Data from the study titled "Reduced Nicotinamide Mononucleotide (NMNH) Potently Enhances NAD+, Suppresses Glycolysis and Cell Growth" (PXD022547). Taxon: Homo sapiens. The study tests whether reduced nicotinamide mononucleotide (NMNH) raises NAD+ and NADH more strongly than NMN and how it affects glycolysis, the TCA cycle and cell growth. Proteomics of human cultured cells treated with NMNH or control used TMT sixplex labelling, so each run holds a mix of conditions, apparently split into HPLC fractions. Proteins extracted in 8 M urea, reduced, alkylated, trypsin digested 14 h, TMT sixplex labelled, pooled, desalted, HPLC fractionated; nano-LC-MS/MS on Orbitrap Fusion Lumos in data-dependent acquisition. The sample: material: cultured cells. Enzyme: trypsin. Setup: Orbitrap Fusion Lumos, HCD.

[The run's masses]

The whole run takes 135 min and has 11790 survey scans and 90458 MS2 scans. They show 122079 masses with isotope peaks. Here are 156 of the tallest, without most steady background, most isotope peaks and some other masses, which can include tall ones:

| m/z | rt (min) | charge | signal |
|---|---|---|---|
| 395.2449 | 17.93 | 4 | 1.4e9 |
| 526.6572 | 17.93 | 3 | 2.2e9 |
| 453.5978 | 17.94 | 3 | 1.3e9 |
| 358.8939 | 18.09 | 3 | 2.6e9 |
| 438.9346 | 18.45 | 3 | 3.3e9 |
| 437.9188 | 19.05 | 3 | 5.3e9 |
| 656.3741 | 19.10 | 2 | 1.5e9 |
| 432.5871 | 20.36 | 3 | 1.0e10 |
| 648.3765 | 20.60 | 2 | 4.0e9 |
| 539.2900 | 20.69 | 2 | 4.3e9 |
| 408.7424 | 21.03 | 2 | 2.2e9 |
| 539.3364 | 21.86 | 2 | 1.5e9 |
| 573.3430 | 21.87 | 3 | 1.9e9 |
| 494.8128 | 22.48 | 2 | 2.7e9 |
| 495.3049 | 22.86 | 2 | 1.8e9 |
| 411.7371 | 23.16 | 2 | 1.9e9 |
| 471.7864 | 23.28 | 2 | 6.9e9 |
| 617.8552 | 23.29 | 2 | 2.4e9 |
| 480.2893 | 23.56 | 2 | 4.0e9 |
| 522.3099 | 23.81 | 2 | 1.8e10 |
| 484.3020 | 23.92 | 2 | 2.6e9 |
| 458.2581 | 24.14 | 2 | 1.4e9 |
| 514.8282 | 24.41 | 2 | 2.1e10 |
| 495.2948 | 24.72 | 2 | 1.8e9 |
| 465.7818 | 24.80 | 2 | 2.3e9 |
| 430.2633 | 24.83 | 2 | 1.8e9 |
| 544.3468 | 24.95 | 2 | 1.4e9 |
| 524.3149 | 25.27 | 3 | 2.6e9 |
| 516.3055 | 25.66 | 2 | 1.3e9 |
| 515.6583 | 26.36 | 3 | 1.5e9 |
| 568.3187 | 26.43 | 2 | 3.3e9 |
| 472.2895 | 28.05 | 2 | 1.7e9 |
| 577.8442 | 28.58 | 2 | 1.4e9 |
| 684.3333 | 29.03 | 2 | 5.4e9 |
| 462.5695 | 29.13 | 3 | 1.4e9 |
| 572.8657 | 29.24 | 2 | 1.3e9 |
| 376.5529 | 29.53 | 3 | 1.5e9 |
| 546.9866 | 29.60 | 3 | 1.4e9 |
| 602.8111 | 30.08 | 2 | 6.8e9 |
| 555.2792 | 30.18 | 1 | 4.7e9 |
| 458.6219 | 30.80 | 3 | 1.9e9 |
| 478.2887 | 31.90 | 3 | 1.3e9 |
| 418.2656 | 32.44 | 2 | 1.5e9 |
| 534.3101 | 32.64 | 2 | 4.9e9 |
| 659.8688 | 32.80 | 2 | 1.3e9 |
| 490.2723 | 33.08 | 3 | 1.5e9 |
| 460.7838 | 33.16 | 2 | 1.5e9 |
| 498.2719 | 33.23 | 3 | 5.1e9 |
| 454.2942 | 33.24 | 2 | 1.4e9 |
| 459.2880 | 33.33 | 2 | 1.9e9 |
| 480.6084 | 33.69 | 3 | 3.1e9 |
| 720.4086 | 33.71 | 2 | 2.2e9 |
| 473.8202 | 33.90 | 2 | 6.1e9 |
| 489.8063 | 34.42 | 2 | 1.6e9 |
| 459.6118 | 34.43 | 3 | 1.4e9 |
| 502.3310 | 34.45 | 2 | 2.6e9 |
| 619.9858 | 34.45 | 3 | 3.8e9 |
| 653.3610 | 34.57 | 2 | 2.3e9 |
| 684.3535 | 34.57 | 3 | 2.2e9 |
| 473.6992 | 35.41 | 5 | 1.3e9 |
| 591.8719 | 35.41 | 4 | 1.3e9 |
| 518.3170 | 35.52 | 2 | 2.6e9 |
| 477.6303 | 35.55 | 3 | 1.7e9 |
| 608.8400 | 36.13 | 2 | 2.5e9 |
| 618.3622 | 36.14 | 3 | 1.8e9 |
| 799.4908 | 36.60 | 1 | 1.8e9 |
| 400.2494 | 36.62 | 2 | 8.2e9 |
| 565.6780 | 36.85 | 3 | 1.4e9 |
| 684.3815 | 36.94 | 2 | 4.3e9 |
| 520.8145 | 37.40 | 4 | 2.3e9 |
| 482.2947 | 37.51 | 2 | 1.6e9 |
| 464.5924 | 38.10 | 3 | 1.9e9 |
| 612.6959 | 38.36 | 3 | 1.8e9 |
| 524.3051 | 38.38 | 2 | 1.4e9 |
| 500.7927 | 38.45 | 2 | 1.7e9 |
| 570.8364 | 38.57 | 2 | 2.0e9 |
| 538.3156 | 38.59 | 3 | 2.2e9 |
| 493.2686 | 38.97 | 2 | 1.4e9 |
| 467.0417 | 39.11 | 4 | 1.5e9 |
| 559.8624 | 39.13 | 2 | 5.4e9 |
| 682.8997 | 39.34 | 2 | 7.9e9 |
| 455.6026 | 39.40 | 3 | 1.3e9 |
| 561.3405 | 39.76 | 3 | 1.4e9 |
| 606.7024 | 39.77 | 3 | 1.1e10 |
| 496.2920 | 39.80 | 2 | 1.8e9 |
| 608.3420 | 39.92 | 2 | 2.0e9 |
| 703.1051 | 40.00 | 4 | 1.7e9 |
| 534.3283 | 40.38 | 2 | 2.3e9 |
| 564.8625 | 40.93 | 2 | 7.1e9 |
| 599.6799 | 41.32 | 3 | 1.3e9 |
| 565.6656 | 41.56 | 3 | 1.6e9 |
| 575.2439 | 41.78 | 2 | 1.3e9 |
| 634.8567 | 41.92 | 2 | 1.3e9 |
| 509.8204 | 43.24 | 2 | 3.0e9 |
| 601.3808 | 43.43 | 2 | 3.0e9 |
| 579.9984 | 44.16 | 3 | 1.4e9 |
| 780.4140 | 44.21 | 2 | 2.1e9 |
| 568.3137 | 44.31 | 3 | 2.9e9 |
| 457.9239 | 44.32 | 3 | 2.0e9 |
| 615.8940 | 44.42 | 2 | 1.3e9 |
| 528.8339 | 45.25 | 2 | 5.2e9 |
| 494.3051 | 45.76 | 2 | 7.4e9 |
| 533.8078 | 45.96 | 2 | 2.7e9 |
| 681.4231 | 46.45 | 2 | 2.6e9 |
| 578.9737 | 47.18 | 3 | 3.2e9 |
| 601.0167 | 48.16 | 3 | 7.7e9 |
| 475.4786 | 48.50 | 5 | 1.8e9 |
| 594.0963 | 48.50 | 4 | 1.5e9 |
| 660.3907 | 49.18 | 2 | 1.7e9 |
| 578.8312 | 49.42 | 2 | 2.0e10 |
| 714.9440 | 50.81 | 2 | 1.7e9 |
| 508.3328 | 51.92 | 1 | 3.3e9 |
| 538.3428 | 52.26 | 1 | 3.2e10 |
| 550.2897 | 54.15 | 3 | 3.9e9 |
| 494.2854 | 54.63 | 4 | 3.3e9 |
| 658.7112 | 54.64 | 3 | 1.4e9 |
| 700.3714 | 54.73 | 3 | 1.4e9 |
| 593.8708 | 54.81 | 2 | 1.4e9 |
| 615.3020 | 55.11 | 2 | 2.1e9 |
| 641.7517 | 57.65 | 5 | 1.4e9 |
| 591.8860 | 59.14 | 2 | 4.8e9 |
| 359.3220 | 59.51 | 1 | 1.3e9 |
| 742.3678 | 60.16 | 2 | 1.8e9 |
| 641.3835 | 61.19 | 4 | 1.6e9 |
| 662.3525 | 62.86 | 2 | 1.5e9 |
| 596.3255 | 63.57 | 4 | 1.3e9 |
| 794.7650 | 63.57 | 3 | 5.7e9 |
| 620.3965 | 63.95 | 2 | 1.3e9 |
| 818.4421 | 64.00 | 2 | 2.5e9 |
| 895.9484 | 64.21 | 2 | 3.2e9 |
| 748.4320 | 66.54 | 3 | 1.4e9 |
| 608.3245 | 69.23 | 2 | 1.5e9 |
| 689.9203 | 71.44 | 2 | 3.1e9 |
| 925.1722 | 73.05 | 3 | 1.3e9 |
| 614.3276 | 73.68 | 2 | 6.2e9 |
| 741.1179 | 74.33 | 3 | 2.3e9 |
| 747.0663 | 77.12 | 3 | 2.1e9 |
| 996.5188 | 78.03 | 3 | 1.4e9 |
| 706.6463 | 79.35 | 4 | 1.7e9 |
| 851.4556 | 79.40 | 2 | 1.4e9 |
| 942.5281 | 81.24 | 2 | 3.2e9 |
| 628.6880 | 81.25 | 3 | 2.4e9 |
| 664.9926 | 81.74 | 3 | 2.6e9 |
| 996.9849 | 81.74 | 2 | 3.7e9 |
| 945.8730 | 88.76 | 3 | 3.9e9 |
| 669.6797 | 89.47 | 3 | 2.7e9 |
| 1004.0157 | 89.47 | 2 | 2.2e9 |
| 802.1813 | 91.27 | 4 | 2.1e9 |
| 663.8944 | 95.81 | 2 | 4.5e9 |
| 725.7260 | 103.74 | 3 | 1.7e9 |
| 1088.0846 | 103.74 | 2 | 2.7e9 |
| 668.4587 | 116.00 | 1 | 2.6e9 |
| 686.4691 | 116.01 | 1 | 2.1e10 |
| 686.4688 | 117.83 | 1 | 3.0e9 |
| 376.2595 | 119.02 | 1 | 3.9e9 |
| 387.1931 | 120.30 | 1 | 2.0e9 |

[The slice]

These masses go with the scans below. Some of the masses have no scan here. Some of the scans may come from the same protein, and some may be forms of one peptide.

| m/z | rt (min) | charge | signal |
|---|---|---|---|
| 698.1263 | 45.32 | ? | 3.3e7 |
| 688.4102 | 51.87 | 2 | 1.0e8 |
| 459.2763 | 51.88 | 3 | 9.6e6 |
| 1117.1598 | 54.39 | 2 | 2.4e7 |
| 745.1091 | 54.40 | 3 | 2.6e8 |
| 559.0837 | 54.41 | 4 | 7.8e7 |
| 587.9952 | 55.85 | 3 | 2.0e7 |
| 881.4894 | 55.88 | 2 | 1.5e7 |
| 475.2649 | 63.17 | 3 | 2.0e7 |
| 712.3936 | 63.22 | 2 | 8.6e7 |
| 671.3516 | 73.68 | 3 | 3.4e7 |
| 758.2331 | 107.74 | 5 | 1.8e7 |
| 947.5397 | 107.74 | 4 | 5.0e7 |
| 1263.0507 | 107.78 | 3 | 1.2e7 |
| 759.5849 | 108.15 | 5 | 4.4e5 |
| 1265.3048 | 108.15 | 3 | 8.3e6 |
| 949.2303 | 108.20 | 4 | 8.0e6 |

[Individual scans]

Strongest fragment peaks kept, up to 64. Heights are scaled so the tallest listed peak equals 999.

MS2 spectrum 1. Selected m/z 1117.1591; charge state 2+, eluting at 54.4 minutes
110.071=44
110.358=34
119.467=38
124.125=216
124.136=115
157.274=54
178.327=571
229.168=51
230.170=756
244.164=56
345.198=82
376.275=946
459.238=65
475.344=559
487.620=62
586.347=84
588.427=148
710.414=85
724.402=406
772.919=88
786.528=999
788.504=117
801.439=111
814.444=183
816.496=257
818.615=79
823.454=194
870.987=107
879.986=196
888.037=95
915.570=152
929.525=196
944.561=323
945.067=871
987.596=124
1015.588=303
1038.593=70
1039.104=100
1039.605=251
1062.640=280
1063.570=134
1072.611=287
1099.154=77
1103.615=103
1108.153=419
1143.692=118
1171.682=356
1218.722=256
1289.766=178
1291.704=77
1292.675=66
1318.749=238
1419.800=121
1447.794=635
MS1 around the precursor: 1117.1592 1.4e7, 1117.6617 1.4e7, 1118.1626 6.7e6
Call: [TMT6plex]-DNK[TMT6plex]QAGVFEPTIVK[TMT6plex] (confidence 99%)
Assigned peaks:
ion	m/z
cleaved tag	230.170
b1	345.198
y1	376.275
b2	459.238
y2	475.344
b7++	586.347
y3	588.427
b9++	724.402
b10++	772.919
y5	786.528
a3	788.504
b11-H2O++	814.444
b3	816.496
b11++	823.454
b12-H2O++	870.987
b12++	879.986
y12++	888.037
y6	915.570
b13++	929.525
b4	944.561
y13++	945.067
a5	987.596
b5	1015.588
y7	1062.640
b6	1072.611
prec-H2O++	1108.153
y8-H2O	1143.692
b7	1171.682
y9	1218.722
y10	1289.766
b8	1318.749
a9	1419.800
b9	1447.794

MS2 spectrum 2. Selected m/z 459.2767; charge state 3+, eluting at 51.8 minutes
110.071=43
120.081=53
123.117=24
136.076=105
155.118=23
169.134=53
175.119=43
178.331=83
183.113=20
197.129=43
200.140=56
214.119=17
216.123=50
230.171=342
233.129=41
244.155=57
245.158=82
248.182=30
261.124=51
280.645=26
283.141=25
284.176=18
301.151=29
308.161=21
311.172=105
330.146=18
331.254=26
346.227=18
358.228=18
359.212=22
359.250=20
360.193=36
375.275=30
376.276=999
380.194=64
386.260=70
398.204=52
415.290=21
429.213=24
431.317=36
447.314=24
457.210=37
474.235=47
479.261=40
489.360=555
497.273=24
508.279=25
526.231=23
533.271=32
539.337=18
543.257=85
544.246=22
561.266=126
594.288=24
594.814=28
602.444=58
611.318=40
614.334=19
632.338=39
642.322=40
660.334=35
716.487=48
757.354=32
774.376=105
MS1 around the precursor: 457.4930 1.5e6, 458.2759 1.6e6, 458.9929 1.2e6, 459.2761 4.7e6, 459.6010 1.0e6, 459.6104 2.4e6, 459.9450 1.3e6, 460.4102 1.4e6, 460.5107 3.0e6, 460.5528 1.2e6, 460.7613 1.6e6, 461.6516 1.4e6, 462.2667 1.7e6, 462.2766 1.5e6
Call: YPVNSVNILK[TMT6plex] (confidence 99%)
Assigned peaks:
ion	m/z
immonium Y	136.076
PV-CO internal	169.134
PV internal	197.129
VN internal	214.119
cleaved tag	230.171
a2	233.129
b2	261.124
VNS-H2O internal	283.141
VNS internal	301.151
PVN internal	311.172
y1-NH3	359.250
b3	360.193
y1	376.276
PVNS internal	398.204
b4-NH3	457.210
b4	474.235
y2	489.360
PVNSV internal	497.273
a5	533.271
b5-H2O	543.257
b5	561.266
y3	602.444
PVNSVN internal	611.318
a6	632.338
b6-H2O	642.322
b6	660.334
y4	716.487
b7-NH3	757.354
b7	774.376

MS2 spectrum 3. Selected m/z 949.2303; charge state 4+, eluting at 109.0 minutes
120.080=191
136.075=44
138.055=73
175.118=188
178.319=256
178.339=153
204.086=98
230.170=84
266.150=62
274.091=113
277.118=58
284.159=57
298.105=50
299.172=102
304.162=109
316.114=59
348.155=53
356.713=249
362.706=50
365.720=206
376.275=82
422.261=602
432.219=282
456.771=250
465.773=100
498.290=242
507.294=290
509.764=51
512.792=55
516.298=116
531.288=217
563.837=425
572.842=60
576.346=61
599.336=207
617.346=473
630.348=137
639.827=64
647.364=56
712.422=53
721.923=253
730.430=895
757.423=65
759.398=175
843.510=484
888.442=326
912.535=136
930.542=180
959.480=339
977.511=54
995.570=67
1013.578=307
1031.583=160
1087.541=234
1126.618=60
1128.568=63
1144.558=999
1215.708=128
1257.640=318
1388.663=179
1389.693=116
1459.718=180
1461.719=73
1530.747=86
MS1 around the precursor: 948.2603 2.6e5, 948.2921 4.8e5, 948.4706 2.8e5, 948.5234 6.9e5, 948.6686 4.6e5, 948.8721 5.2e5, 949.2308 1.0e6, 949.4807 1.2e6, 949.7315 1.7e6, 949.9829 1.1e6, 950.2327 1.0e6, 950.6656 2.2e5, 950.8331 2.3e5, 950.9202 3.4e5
Call: [TMT6plex]-ASGATILSTLANLEGEETFEAAMLGQAEEVVQER (confidence 99%)
Assigned peaks:
ion	m/z
immonium F	120.080
y1	175.118
cleaved tag	230.170
y4++	266.150
FE internal	277.118
EGE-H2O internal	298.105
LAN internal	299.172
y2	304.162
EGE internal	316.114
FEA internal	348.155
y3	432.219
b4-H2O	498.290
b4	516.298
y4	531.288
b5-H2O	599.336
b5	617.346
y5	630.348
b6-H2O	712.422
b6	730.430
y6	759.398
b7	843.510
y7	888.442
b8-H2O	912.535
b8	930.542
y8	959.480
b9-H2O	1013.578
b9	1031.583
y9	1087.541
y10	1144.558
b11	1215.708
y11	1257.640
y12	1388.663
y13	1459.718
y14	1530.747

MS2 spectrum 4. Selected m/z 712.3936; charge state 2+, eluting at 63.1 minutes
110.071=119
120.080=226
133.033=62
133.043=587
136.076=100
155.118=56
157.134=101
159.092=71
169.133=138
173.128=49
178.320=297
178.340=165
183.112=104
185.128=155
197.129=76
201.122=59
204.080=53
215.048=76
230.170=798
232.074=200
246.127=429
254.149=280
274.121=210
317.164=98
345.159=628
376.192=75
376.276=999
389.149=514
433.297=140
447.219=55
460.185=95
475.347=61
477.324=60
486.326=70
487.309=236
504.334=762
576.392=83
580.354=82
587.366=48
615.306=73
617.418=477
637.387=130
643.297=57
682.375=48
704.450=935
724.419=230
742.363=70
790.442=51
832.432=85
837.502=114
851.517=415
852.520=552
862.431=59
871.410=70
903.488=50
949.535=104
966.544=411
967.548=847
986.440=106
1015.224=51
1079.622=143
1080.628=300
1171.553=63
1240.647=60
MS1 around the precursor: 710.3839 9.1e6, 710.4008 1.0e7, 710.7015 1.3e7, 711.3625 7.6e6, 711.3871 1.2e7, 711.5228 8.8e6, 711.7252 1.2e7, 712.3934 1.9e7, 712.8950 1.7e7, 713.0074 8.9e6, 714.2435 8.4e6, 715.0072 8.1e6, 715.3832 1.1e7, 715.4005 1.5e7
Call: IAC[Carbamidomethyl]LDFSLQK[TMT6plex] (confidence 99%)
Assigned peaks:
ion	m/z
immonium F	120.080
immonium C(cam)	133.043
a2	157.134
SL-CO internal	173.128
SL-H2O internal	183.112
b2	185.128
SL internal	201.122
AC[Carbamidomethyl]-CO internal	204.080
cleaved tag	230.170
AC[Carbamidomethyl] internal	232.074
C[Carbamidomethyl]L-CO internal	246.127
C[Carbamidomethyl]L internal	274.121
a3	317.164
b3	345.159
y1	376.276
C[Carbamidomethyl]LD internal	389.149
AC[Carbamidomethyl]LD internal	460.185
y2-H2O	486.326
y2-NH3	487.309
y2	504.334
y3	617.418
y4	704.450
y5	851.517
y6	966.544
y7	1079.622

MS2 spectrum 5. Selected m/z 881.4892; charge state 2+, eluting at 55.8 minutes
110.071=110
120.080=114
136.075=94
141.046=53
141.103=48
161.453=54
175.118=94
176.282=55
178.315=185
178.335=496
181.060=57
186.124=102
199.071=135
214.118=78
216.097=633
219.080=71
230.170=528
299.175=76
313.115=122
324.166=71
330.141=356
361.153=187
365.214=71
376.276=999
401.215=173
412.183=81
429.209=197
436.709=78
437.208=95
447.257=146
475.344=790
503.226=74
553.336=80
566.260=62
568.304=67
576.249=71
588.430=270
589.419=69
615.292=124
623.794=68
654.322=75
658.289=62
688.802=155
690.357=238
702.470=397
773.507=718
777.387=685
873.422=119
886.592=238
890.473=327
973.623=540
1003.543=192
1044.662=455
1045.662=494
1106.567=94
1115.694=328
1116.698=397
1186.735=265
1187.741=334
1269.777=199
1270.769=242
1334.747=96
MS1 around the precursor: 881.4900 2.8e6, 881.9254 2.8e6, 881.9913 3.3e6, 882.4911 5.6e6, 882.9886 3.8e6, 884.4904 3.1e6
Call: SQNVM[Oxidation]AAASIANIVK[TMT6plex] (confidence 99%)
Assigned peaks:
ion	m/z
NV-CO internal	186.124
b2-NH3	199.071
NV internal	214.118
b2	216.097
M[Oxidation]A internal	219.080
cleaved tag	230.170
b3-NH3	313.115
b3	330.141
NVM[Oxidation] internal	361.153
y1	376.276
a4	401.215
b4-NH3	412.183
b4	429.209
y2	475.344
b5	576.249
y3	588.430
b7-CH4SO	654.322
y4	702.470
y5	773.507
y6	886.592
y7	973.623
y8	1044.662
y8 M+1	1045.662
y9	1115.694
y9 M+1	1116.698
y10	1186.735
y10 M+1	1187.741
y11-CH4SO	1269.777

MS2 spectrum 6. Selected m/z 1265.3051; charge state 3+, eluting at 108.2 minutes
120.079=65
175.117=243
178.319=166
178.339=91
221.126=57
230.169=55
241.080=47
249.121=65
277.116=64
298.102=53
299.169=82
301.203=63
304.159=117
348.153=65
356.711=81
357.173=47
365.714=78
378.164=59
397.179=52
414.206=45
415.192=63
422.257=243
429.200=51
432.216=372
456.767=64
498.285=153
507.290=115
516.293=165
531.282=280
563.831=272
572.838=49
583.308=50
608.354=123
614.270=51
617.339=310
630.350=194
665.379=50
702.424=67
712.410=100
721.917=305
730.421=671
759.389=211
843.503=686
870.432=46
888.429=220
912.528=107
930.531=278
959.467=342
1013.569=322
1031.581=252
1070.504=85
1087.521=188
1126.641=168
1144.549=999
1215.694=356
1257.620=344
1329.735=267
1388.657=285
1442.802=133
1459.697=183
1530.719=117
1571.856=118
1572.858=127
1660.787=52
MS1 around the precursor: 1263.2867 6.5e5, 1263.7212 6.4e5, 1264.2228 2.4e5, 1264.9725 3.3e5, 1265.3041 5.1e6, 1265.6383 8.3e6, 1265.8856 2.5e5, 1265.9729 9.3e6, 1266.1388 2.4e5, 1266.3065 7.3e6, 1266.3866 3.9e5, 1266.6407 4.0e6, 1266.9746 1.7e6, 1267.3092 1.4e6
The same neutral mass as scan 3, at another charge. Shared peaks include scan 3's y7, y8, y9, y10, y11, y12, y13 and y14.
Call: [TMT6plex]-ASGATILSTLANLEGEETFEAAMLGQAEEVVQER (confidence 99%)
Assigned peaks:
ion	m/z
immonium F	120.079
y1	175.117
TF-CO internal	221.126
cleaved tag	230.169
TF internal	249.121
FE internal	277.116
LAN internal	299.169
b1	301.203
y2	304.159
FEA internal	348.153
NLE internal	357.173
ETF internal	378.164
y3-H2O	414.206
y3-NH3	415.192
y3	432.216
b4-H2O	498.285
b4	516.293
y4	531.282
b5	617.339
y5	630.350
a6	702.424
b6-H2O	712.410
b6	730.421
y6	759.389
b7	843.503
y7-H2O	870.432
y7	888.429
b8-H2O	912.528
b8	930.531
y8	959.467
b9-H2O	1013.569
b9	1031.581
y9-NH3	1070.504
y9	1087.521
b10-H2O	1126.641
y10	1144.549
b11	1215.694
y11	1257.620
b12	1329.735
y12	1388.657
b13	1442.802
y13	1459.697
y14	1530.719
b14	1571.856
b14 M+1	1572.858

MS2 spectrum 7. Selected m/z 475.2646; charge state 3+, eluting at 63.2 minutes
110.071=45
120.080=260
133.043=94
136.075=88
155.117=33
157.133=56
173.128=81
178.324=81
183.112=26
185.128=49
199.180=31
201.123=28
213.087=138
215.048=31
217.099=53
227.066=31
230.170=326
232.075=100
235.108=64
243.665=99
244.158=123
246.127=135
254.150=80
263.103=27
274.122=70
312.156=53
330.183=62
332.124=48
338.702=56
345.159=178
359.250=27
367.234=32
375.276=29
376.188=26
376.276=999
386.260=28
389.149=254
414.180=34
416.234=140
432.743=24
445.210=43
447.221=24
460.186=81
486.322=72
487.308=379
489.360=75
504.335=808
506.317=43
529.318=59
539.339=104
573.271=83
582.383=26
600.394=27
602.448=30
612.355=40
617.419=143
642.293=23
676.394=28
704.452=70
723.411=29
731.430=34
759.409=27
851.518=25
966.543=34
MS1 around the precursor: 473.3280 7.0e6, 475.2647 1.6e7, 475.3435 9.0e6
The same neutral mass as scan 4, at another charge and at about the same time. The peaks in common include scan 4's b2, b3, y1, y2, y3, y4, y5 and y6.
Call: IAC[Carbamidomethyl]LDFSLQK[TMT6plex] (confidence 99%)
Assigned peaks:
ion	m/z
immonium F	120.080
immonium C(cam)	133.043
a2	157.133
SL-CO internal	173.128
SL-H2O internal	183.112
b2	185.128
SL internal	201.123
FS-H2O internal	217.099
cleaved tag	230.170
AC[Carbamidomethyl] internal	232.075
FS internal	235.108
y2-NH3++	244.158
C[Carbamidomethyl]L-CO internal	246.127
DF internal	263.103
C[Carbamidomethyl]L internal	274.122
b3	345.159
y1-NH3	359.250
LDF internal	376.188
y1	376.276
C[Carbamidomethyl]LD internal	389.149
AC[Carbamidomethyl]LD internal	460.186
y2-H2O	486.322
y2-NH3	487.308
y2	504.335
b5	573.271
y3-NH3	600.394
y3	617.419
y4	704.452
y5	851.518
y6	966.543

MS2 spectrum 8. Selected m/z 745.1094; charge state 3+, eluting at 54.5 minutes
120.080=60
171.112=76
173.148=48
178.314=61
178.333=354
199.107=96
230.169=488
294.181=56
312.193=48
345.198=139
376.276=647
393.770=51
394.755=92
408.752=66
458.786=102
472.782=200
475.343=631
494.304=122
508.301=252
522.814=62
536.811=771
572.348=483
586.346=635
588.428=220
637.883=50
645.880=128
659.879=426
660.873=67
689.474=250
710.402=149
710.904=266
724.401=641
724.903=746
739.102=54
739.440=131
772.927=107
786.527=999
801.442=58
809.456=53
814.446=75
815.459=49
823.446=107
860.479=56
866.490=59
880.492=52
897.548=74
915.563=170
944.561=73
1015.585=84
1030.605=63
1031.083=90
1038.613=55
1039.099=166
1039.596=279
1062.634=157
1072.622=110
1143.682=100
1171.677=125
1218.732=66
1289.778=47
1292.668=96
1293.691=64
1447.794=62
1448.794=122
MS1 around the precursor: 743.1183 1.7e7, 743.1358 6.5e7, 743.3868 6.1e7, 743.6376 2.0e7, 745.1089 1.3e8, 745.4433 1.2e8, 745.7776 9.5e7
The same neutral mass as scan 1, at another charge and at about the same time. Shared peaks include scan 1's y1, y2, y3, y5, y6, y7, y9 and y10.
Call: [TMT6plex]-DNK[TMT6plex]QAGVFEPTIVK[TMT6plex] (confidence 99%)
Assigned peaks:
ion	m/z
immonium F	120.080
PT-CO internal	171.112
PT internal	199.107
cleaved tag	230.169
PTI-H2O internal	294.181
PTI internal	312.193
b1	345.198
y1	376.276
y5++	393.770
b3++	408.752
b4++	472.782
y2	475.343
b5++	508.301
y7-H2O++	522.814
b6++	536.811
y8-H2O++	572.348
b7++	586.346
y3	588.428
b8++	659.879
y4	689.474
b9++	724.401
b9++ M+1	724.903
prec-H2O+++	739.102
prec-NH3+++	739.440
b10++	772.927
y5	786.527
b11-H2O++	814.446
b11++	823.446
y6	915.563
b4	944.561
b5	1015.585
y7	1062.634
b6	1072.622
a7	1143.682
b7	1171.677
y9	1218.732
y10	1289.778
b9	1447.794

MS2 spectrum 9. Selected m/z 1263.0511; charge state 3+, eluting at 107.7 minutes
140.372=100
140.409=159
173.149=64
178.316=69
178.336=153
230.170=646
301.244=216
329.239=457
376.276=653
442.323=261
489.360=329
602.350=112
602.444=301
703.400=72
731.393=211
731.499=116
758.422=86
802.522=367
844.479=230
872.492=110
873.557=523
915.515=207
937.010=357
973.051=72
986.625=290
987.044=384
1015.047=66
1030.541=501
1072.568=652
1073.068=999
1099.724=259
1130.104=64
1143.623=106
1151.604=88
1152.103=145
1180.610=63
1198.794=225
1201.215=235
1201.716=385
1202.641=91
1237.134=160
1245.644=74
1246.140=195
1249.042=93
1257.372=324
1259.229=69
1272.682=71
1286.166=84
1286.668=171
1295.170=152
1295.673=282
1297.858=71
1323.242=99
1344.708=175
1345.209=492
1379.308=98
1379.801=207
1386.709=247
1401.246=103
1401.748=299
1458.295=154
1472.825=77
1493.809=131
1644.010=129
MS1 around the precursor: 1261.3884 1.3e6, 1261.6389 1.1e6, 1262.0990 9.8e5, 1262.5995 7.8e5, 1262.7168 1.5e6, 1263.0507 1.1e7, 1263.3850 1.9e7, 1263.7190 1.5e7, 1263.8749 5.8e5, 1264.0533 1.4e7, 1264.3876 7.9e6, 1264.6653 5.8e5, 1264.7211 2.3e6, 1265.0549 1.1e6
Call: [TMT6plex]-VLC[Carbamidomethyl]ELADLQDK[TMT6plex]EVGDGTTSVVIIAAELLK[TMT6plex] (confidence 99%)
Assigned peaks:
ion	m/z
cleaved tag	230.170
a1	301.244
b1	329.239
y1	376.276
b2	442.323
y2	489.360
b3	602.350
y3	602.444
a4	703.400
b4	731.393
y5	802.522
b5	844.479
b11++	872.492
y6	873.557
b6	915.515
b12++	937.010
b14++	1015.047
b7	1030.541
b15++	1072.568
b15++ M+1	1073.068
y8	1099.724
b8	1143.623
b17++	1151.604
b17++ M+1	1152.103
y9	1198.794
y19++	1201.215
y19++ M+1	1201.716
b19-NH3++	1237.134
b19++	1245.644
b19++ M+1	1246.140
prec-NH3+++	1257.372
b20-H2O++	1286.166
b20-NH3++	1286.668
b20++	1295.170
b20++ M+1	1295.673
y10	1297.858
b21++	1344.708
b21++ M+1	1345.209
y22++	1379.308
y22++ M+1	1379.801
b10	1386.709
b22++	1401.246
b22++ M+1	1401.748
y14	1644.010

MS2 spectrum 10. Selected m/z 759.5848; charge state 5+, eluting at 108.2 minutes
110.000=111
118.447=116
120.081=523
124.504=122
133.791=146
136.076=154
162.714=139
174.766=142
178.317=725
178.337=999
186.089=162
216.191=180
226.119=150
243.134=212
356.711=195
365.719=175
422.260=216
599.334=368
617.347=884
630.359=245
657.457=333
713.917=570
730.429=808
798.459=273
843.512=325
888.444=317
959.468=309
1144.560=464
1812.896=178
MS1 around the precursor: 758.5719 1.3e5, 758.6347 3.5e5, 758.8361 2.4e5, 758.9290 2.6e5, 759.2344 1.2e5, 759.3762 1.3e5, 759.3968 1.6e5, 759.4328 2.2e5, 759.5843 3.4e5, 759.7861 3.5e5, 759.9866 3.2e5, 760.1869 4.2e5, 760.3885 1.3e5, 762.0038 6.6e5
The same neutral mass as scan 3, at another charge. Shared peaks include scan 3's b5, b6, b7, y5, y7, y8 and y10.
Call: [TMT6plex]-ASGATILSTLANLEGEETFEAAMLGQAEEVVQER (confidence 60%); anything else (confidence 40%)
Assigned peaks:
ion	m/z
immonium F	120.081
AN internal	186.089
LE internal	243.134
b5-H2O	599.334
b5	617.347
y5	630.359
b6	730.429
b7	843.512
y7	888.444
y8	959.468
y10	1144.560

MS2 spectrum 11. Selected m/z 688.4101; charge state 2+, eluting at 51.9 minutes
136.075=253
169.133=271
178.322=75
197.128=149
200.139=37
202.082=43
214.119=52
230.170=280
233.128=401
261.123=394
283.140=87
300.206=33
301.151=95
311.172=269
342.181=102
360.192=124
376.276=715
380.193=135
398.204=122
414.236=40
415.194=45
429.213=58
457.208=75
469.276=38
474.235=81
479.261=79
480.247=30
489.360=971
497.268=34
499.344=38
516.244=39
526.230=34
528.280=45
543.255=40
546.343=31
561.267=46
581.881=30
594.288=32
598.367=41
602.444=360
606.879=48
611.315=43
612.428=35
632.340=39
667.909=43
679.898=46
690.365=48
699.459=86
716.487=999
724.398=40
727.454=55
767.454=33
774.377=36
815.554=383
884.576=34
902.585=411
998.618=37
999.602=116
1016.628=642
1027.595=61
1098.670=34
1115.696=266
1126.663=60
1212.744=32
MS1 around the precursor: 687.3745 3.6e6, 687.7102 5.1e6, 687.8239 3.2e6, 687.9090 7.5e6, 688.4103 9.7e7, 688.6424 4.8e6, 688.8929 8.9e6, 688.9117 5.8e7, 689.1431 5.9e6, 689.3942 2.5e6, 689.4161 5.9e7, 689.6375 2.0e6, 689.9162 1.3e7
Same neutral mass as scan 2, in a different charge state and at about the same time. Shared peaks include scan 2's b3, b4, b5, b7, y1, y2, y3 and y4.
Call: YPVNSVNILK[TMT6plex] (confidence 99%)
Assigned peaks:
ion	m/z
immonium Y	136.075
PV-CO internal	169.133
PV internal	197.128
NS internal	202.082
VN internal	214.119
cleaved tag	230.170
a2	233.128
b2	261.123
VNS-H2O internal	283.140
VNS internal	301.151
PVN internal	311.172
b3-H2O	342.181
b3	360.192
y1	376.276
PVNS internal	398.204
SVNI internal	414.236
NSVN internal	415.194
b4-NH3	457.208
b4	474.235
y2	489.360
PVNSV internal	497.268
b5-H2O	543.255
b5	561.267
y9-NH3++	598.367
y3	602.444
y9++	606.879
PVNSVN internal	611.315
prec-NH3++	679.898
y4-NH3	699.459
y4	716.487
b7	774.377
y5	815.554
y6-H2O	884.576
y6	902.585
y7-H2O	998.618
y7-NH3	999.602
y7	1016.628
y8-NH3	1098.670
y8	1115.696
y9	1212.744

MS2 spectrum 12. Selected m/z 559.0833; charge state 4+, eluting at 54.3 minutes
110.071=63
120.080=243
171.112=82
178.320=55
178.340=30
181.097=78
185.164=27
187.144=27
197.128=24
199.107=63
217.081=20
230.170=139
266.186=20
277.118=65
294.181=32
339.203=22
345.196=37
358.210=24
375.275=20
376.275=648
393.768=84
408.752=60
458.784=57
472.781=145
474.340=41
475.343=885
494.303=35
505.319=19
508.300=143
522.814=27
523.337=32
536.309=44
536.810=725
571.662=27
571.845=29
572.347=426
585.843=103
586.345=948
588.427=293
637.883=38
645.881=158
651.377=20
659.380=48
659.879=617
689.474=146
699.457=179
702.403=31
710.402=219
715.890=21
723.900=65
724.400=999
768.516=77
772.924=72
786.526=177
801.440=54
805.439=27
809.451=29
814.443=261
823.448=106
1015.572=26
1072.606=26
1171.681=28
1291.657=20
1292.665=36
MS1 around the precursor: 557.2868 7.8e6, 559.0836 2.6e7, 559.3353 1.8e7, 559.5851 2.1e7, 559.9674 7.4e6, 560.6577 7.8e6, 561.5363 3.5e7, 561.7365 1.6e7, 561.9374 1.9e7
The same neutral mass as scan 1, in a different charge state and at about the same time. Recurring here: that scan's b7++, b9++, b10++, b11++, y1, y2, y3 and y5.
Call: [TMT6plex]-DNK[TMT6plex]QAGVFEPTIVK[TMT6plex] (confidence 99%)
Assigned peaks:
ion	m/z
immonium F	120.080
PT-CO internal	171.112
PT-H2O internal	181.097
PT internal	199.107
cleaved tag	230.170
FE internal	277.118
b1	345.196
y1	376.275
y5++	393.768
b3++	408.752
b4++	472.781
y2	475.343
b5++	508.300
y7-H2O++	522.814
b6++	536.810
y8-H2O++	572.347
b7++	586.345
y3	588.427
b8++	659.879
y4	689.474
b9-NH3++	715.890
b9++	724.400
y5-H2O	768.516
b10++	772.924
y5	786.526
b11-H2O++	814.443
b11++	823.448
b6	1072.606
b7	1171.681

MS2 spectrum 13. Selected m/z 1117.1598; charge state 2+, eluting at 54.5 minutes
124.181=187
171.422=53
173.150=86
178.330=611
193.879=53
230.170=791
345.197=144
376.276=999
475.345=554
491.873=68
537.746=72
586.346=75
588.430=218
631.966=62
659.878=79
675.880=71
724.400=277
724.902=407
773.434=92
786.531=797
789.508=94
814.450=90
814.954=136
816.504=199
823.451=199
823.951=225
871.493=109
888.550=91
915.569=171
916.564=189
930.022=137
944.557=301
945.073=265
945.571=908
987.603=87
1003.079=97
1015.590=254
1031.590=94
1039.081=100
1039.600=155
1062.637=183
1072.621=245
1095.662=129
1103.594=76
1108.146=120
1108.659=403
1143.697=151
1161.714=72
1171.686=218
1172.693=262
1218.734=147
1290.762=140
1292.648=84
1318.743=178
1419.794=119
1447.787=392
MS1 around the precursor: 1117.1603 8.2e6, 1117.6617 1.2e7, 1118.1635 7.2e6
The same neutral mass as scan 12, at another charge and at about the same time. The peaks in common include scan 12's b7++, b8++, b9++, b11++, y1, y2, y3 and y5.
Call: [TMT6plex]-DNK[TMT6plex]QAGVFEPTIVK[TMT6plex] (confidence 99%)
Assigned peaks:
ion	m/z
cleaved tag	230.170
b1	345.197
y1	376.276
y2	475.345
b7++	586.346
y3	588.430
b8++	659.878
b9++	724.400
b9++ M+1	724.902
y5	786.531
b11-H2O++	814.450
b11-NH3++	814.954
b3	816.504
b11++	823.451
b11++ M+1	823.951
b12-NH3++	871.493
y6	915.569
a4	916.564
b4	944.557
y13++	945.073
a5	987.603
b5	1015.590
y7	1062.637
b6	1072.621
prec-H2O++	1108.146
prec-NH3++	1108.659
y8-H2O	1143.697
y8	1161.714
b7	1171.686
b7 M+1	1172.693
y9	1218.734
a8	1290.762
b8	1318.743
a9	1419.794
b9	1447.787

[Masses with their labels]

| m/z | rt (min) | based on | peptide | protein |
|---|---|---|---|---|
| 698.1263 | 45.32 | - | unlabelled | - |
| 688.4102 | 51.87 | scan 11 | YPVNSVNILK[TMT6plex] | TCP1 |
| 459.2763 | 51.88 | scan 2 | YPVNSVNILK[TMT6plex] | TCP1 |
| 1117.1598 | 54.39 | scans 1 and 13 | [TMT6plex]-DNK[TMT6plex]QAGVFEPTIVK[TMT6plex] | TCP1 |
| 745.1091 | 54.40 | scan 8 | [TMT6plex]-DNK[TMT6plex]QAGVFEPTIVK[TMT6plex] | TCP1 |
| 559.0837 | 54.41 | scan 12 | [TMT6plex]-DNK[TMT6plex]QAGVFEPTIVK[TMT6plex] | TCP1 |
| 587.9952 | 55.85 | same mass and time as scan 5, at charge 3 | SQNVM[Oxidation]AAASIANIVK[TMT6plex] | TCP1 |
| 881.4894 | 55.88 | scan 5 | SQNVM[Oxidation]AAASIANIVK[TMT6plex] | TCP1 |
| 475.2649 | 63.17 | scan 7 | IAC[Carbamidomethyl]LDFSLQK[TMT6plex] | TCP1 |
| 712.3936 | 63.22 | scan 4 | IAC[Carbamidomethyl]LDFSLQK[TMT6plex] | TCP1 |
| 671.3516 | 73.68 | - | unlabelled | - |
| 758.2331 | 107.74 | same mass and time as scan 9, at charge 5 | [TMT6plex]-VLC[Carbamidomethyl]ELADLQDK[TMT6plex]EVGDGTTSVVIIAAELLK[TMT6plex] | TCP1 |
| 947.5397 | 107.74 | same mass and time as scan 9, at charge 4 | [TMT6plex]-VLC[Carbamidomethyl]ELADLQDK[TMT6plex]EVGDGTTSVVIIAAELLK[TMT6plex] | TCP1 |
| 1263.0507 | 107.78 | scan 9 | [TMT6plex]-VLC[Carbamidomethyl]ELADLQDK[TMT6plex]EVGDGTTSVVIIAAELLK[TMT6plex] | TCP1 |
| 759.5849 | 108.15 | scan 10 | [TMT6plex]-ASGATILSTLANLEGEETFEAAMLGQAEEVVQER (uncertain) | TCP1, if the peptide is right |
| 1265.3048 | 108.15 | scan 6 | [TMT6plex]-ASGATILSTLANLEGEETFEAAMLGQAEEVVQER | TCP1 |
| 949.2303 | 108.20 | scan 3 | [TMT6plex]-ASGATILSTLANLEGEETFEAAMLGQAEEVVQER | TCP1 |

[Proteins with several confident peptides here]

- Scans 1, 2, 3, 4, 5, 6, 7, 8, 9, 11, 12 and 13: 6 peptides of T-complex protein 1 subunit alpha (TCP1, P17987). These scans cover residues 19-33, 74-102, 190-199, 234-243, 322-355 and 497-510 of its 556 residues. Scan 10 may belong here too.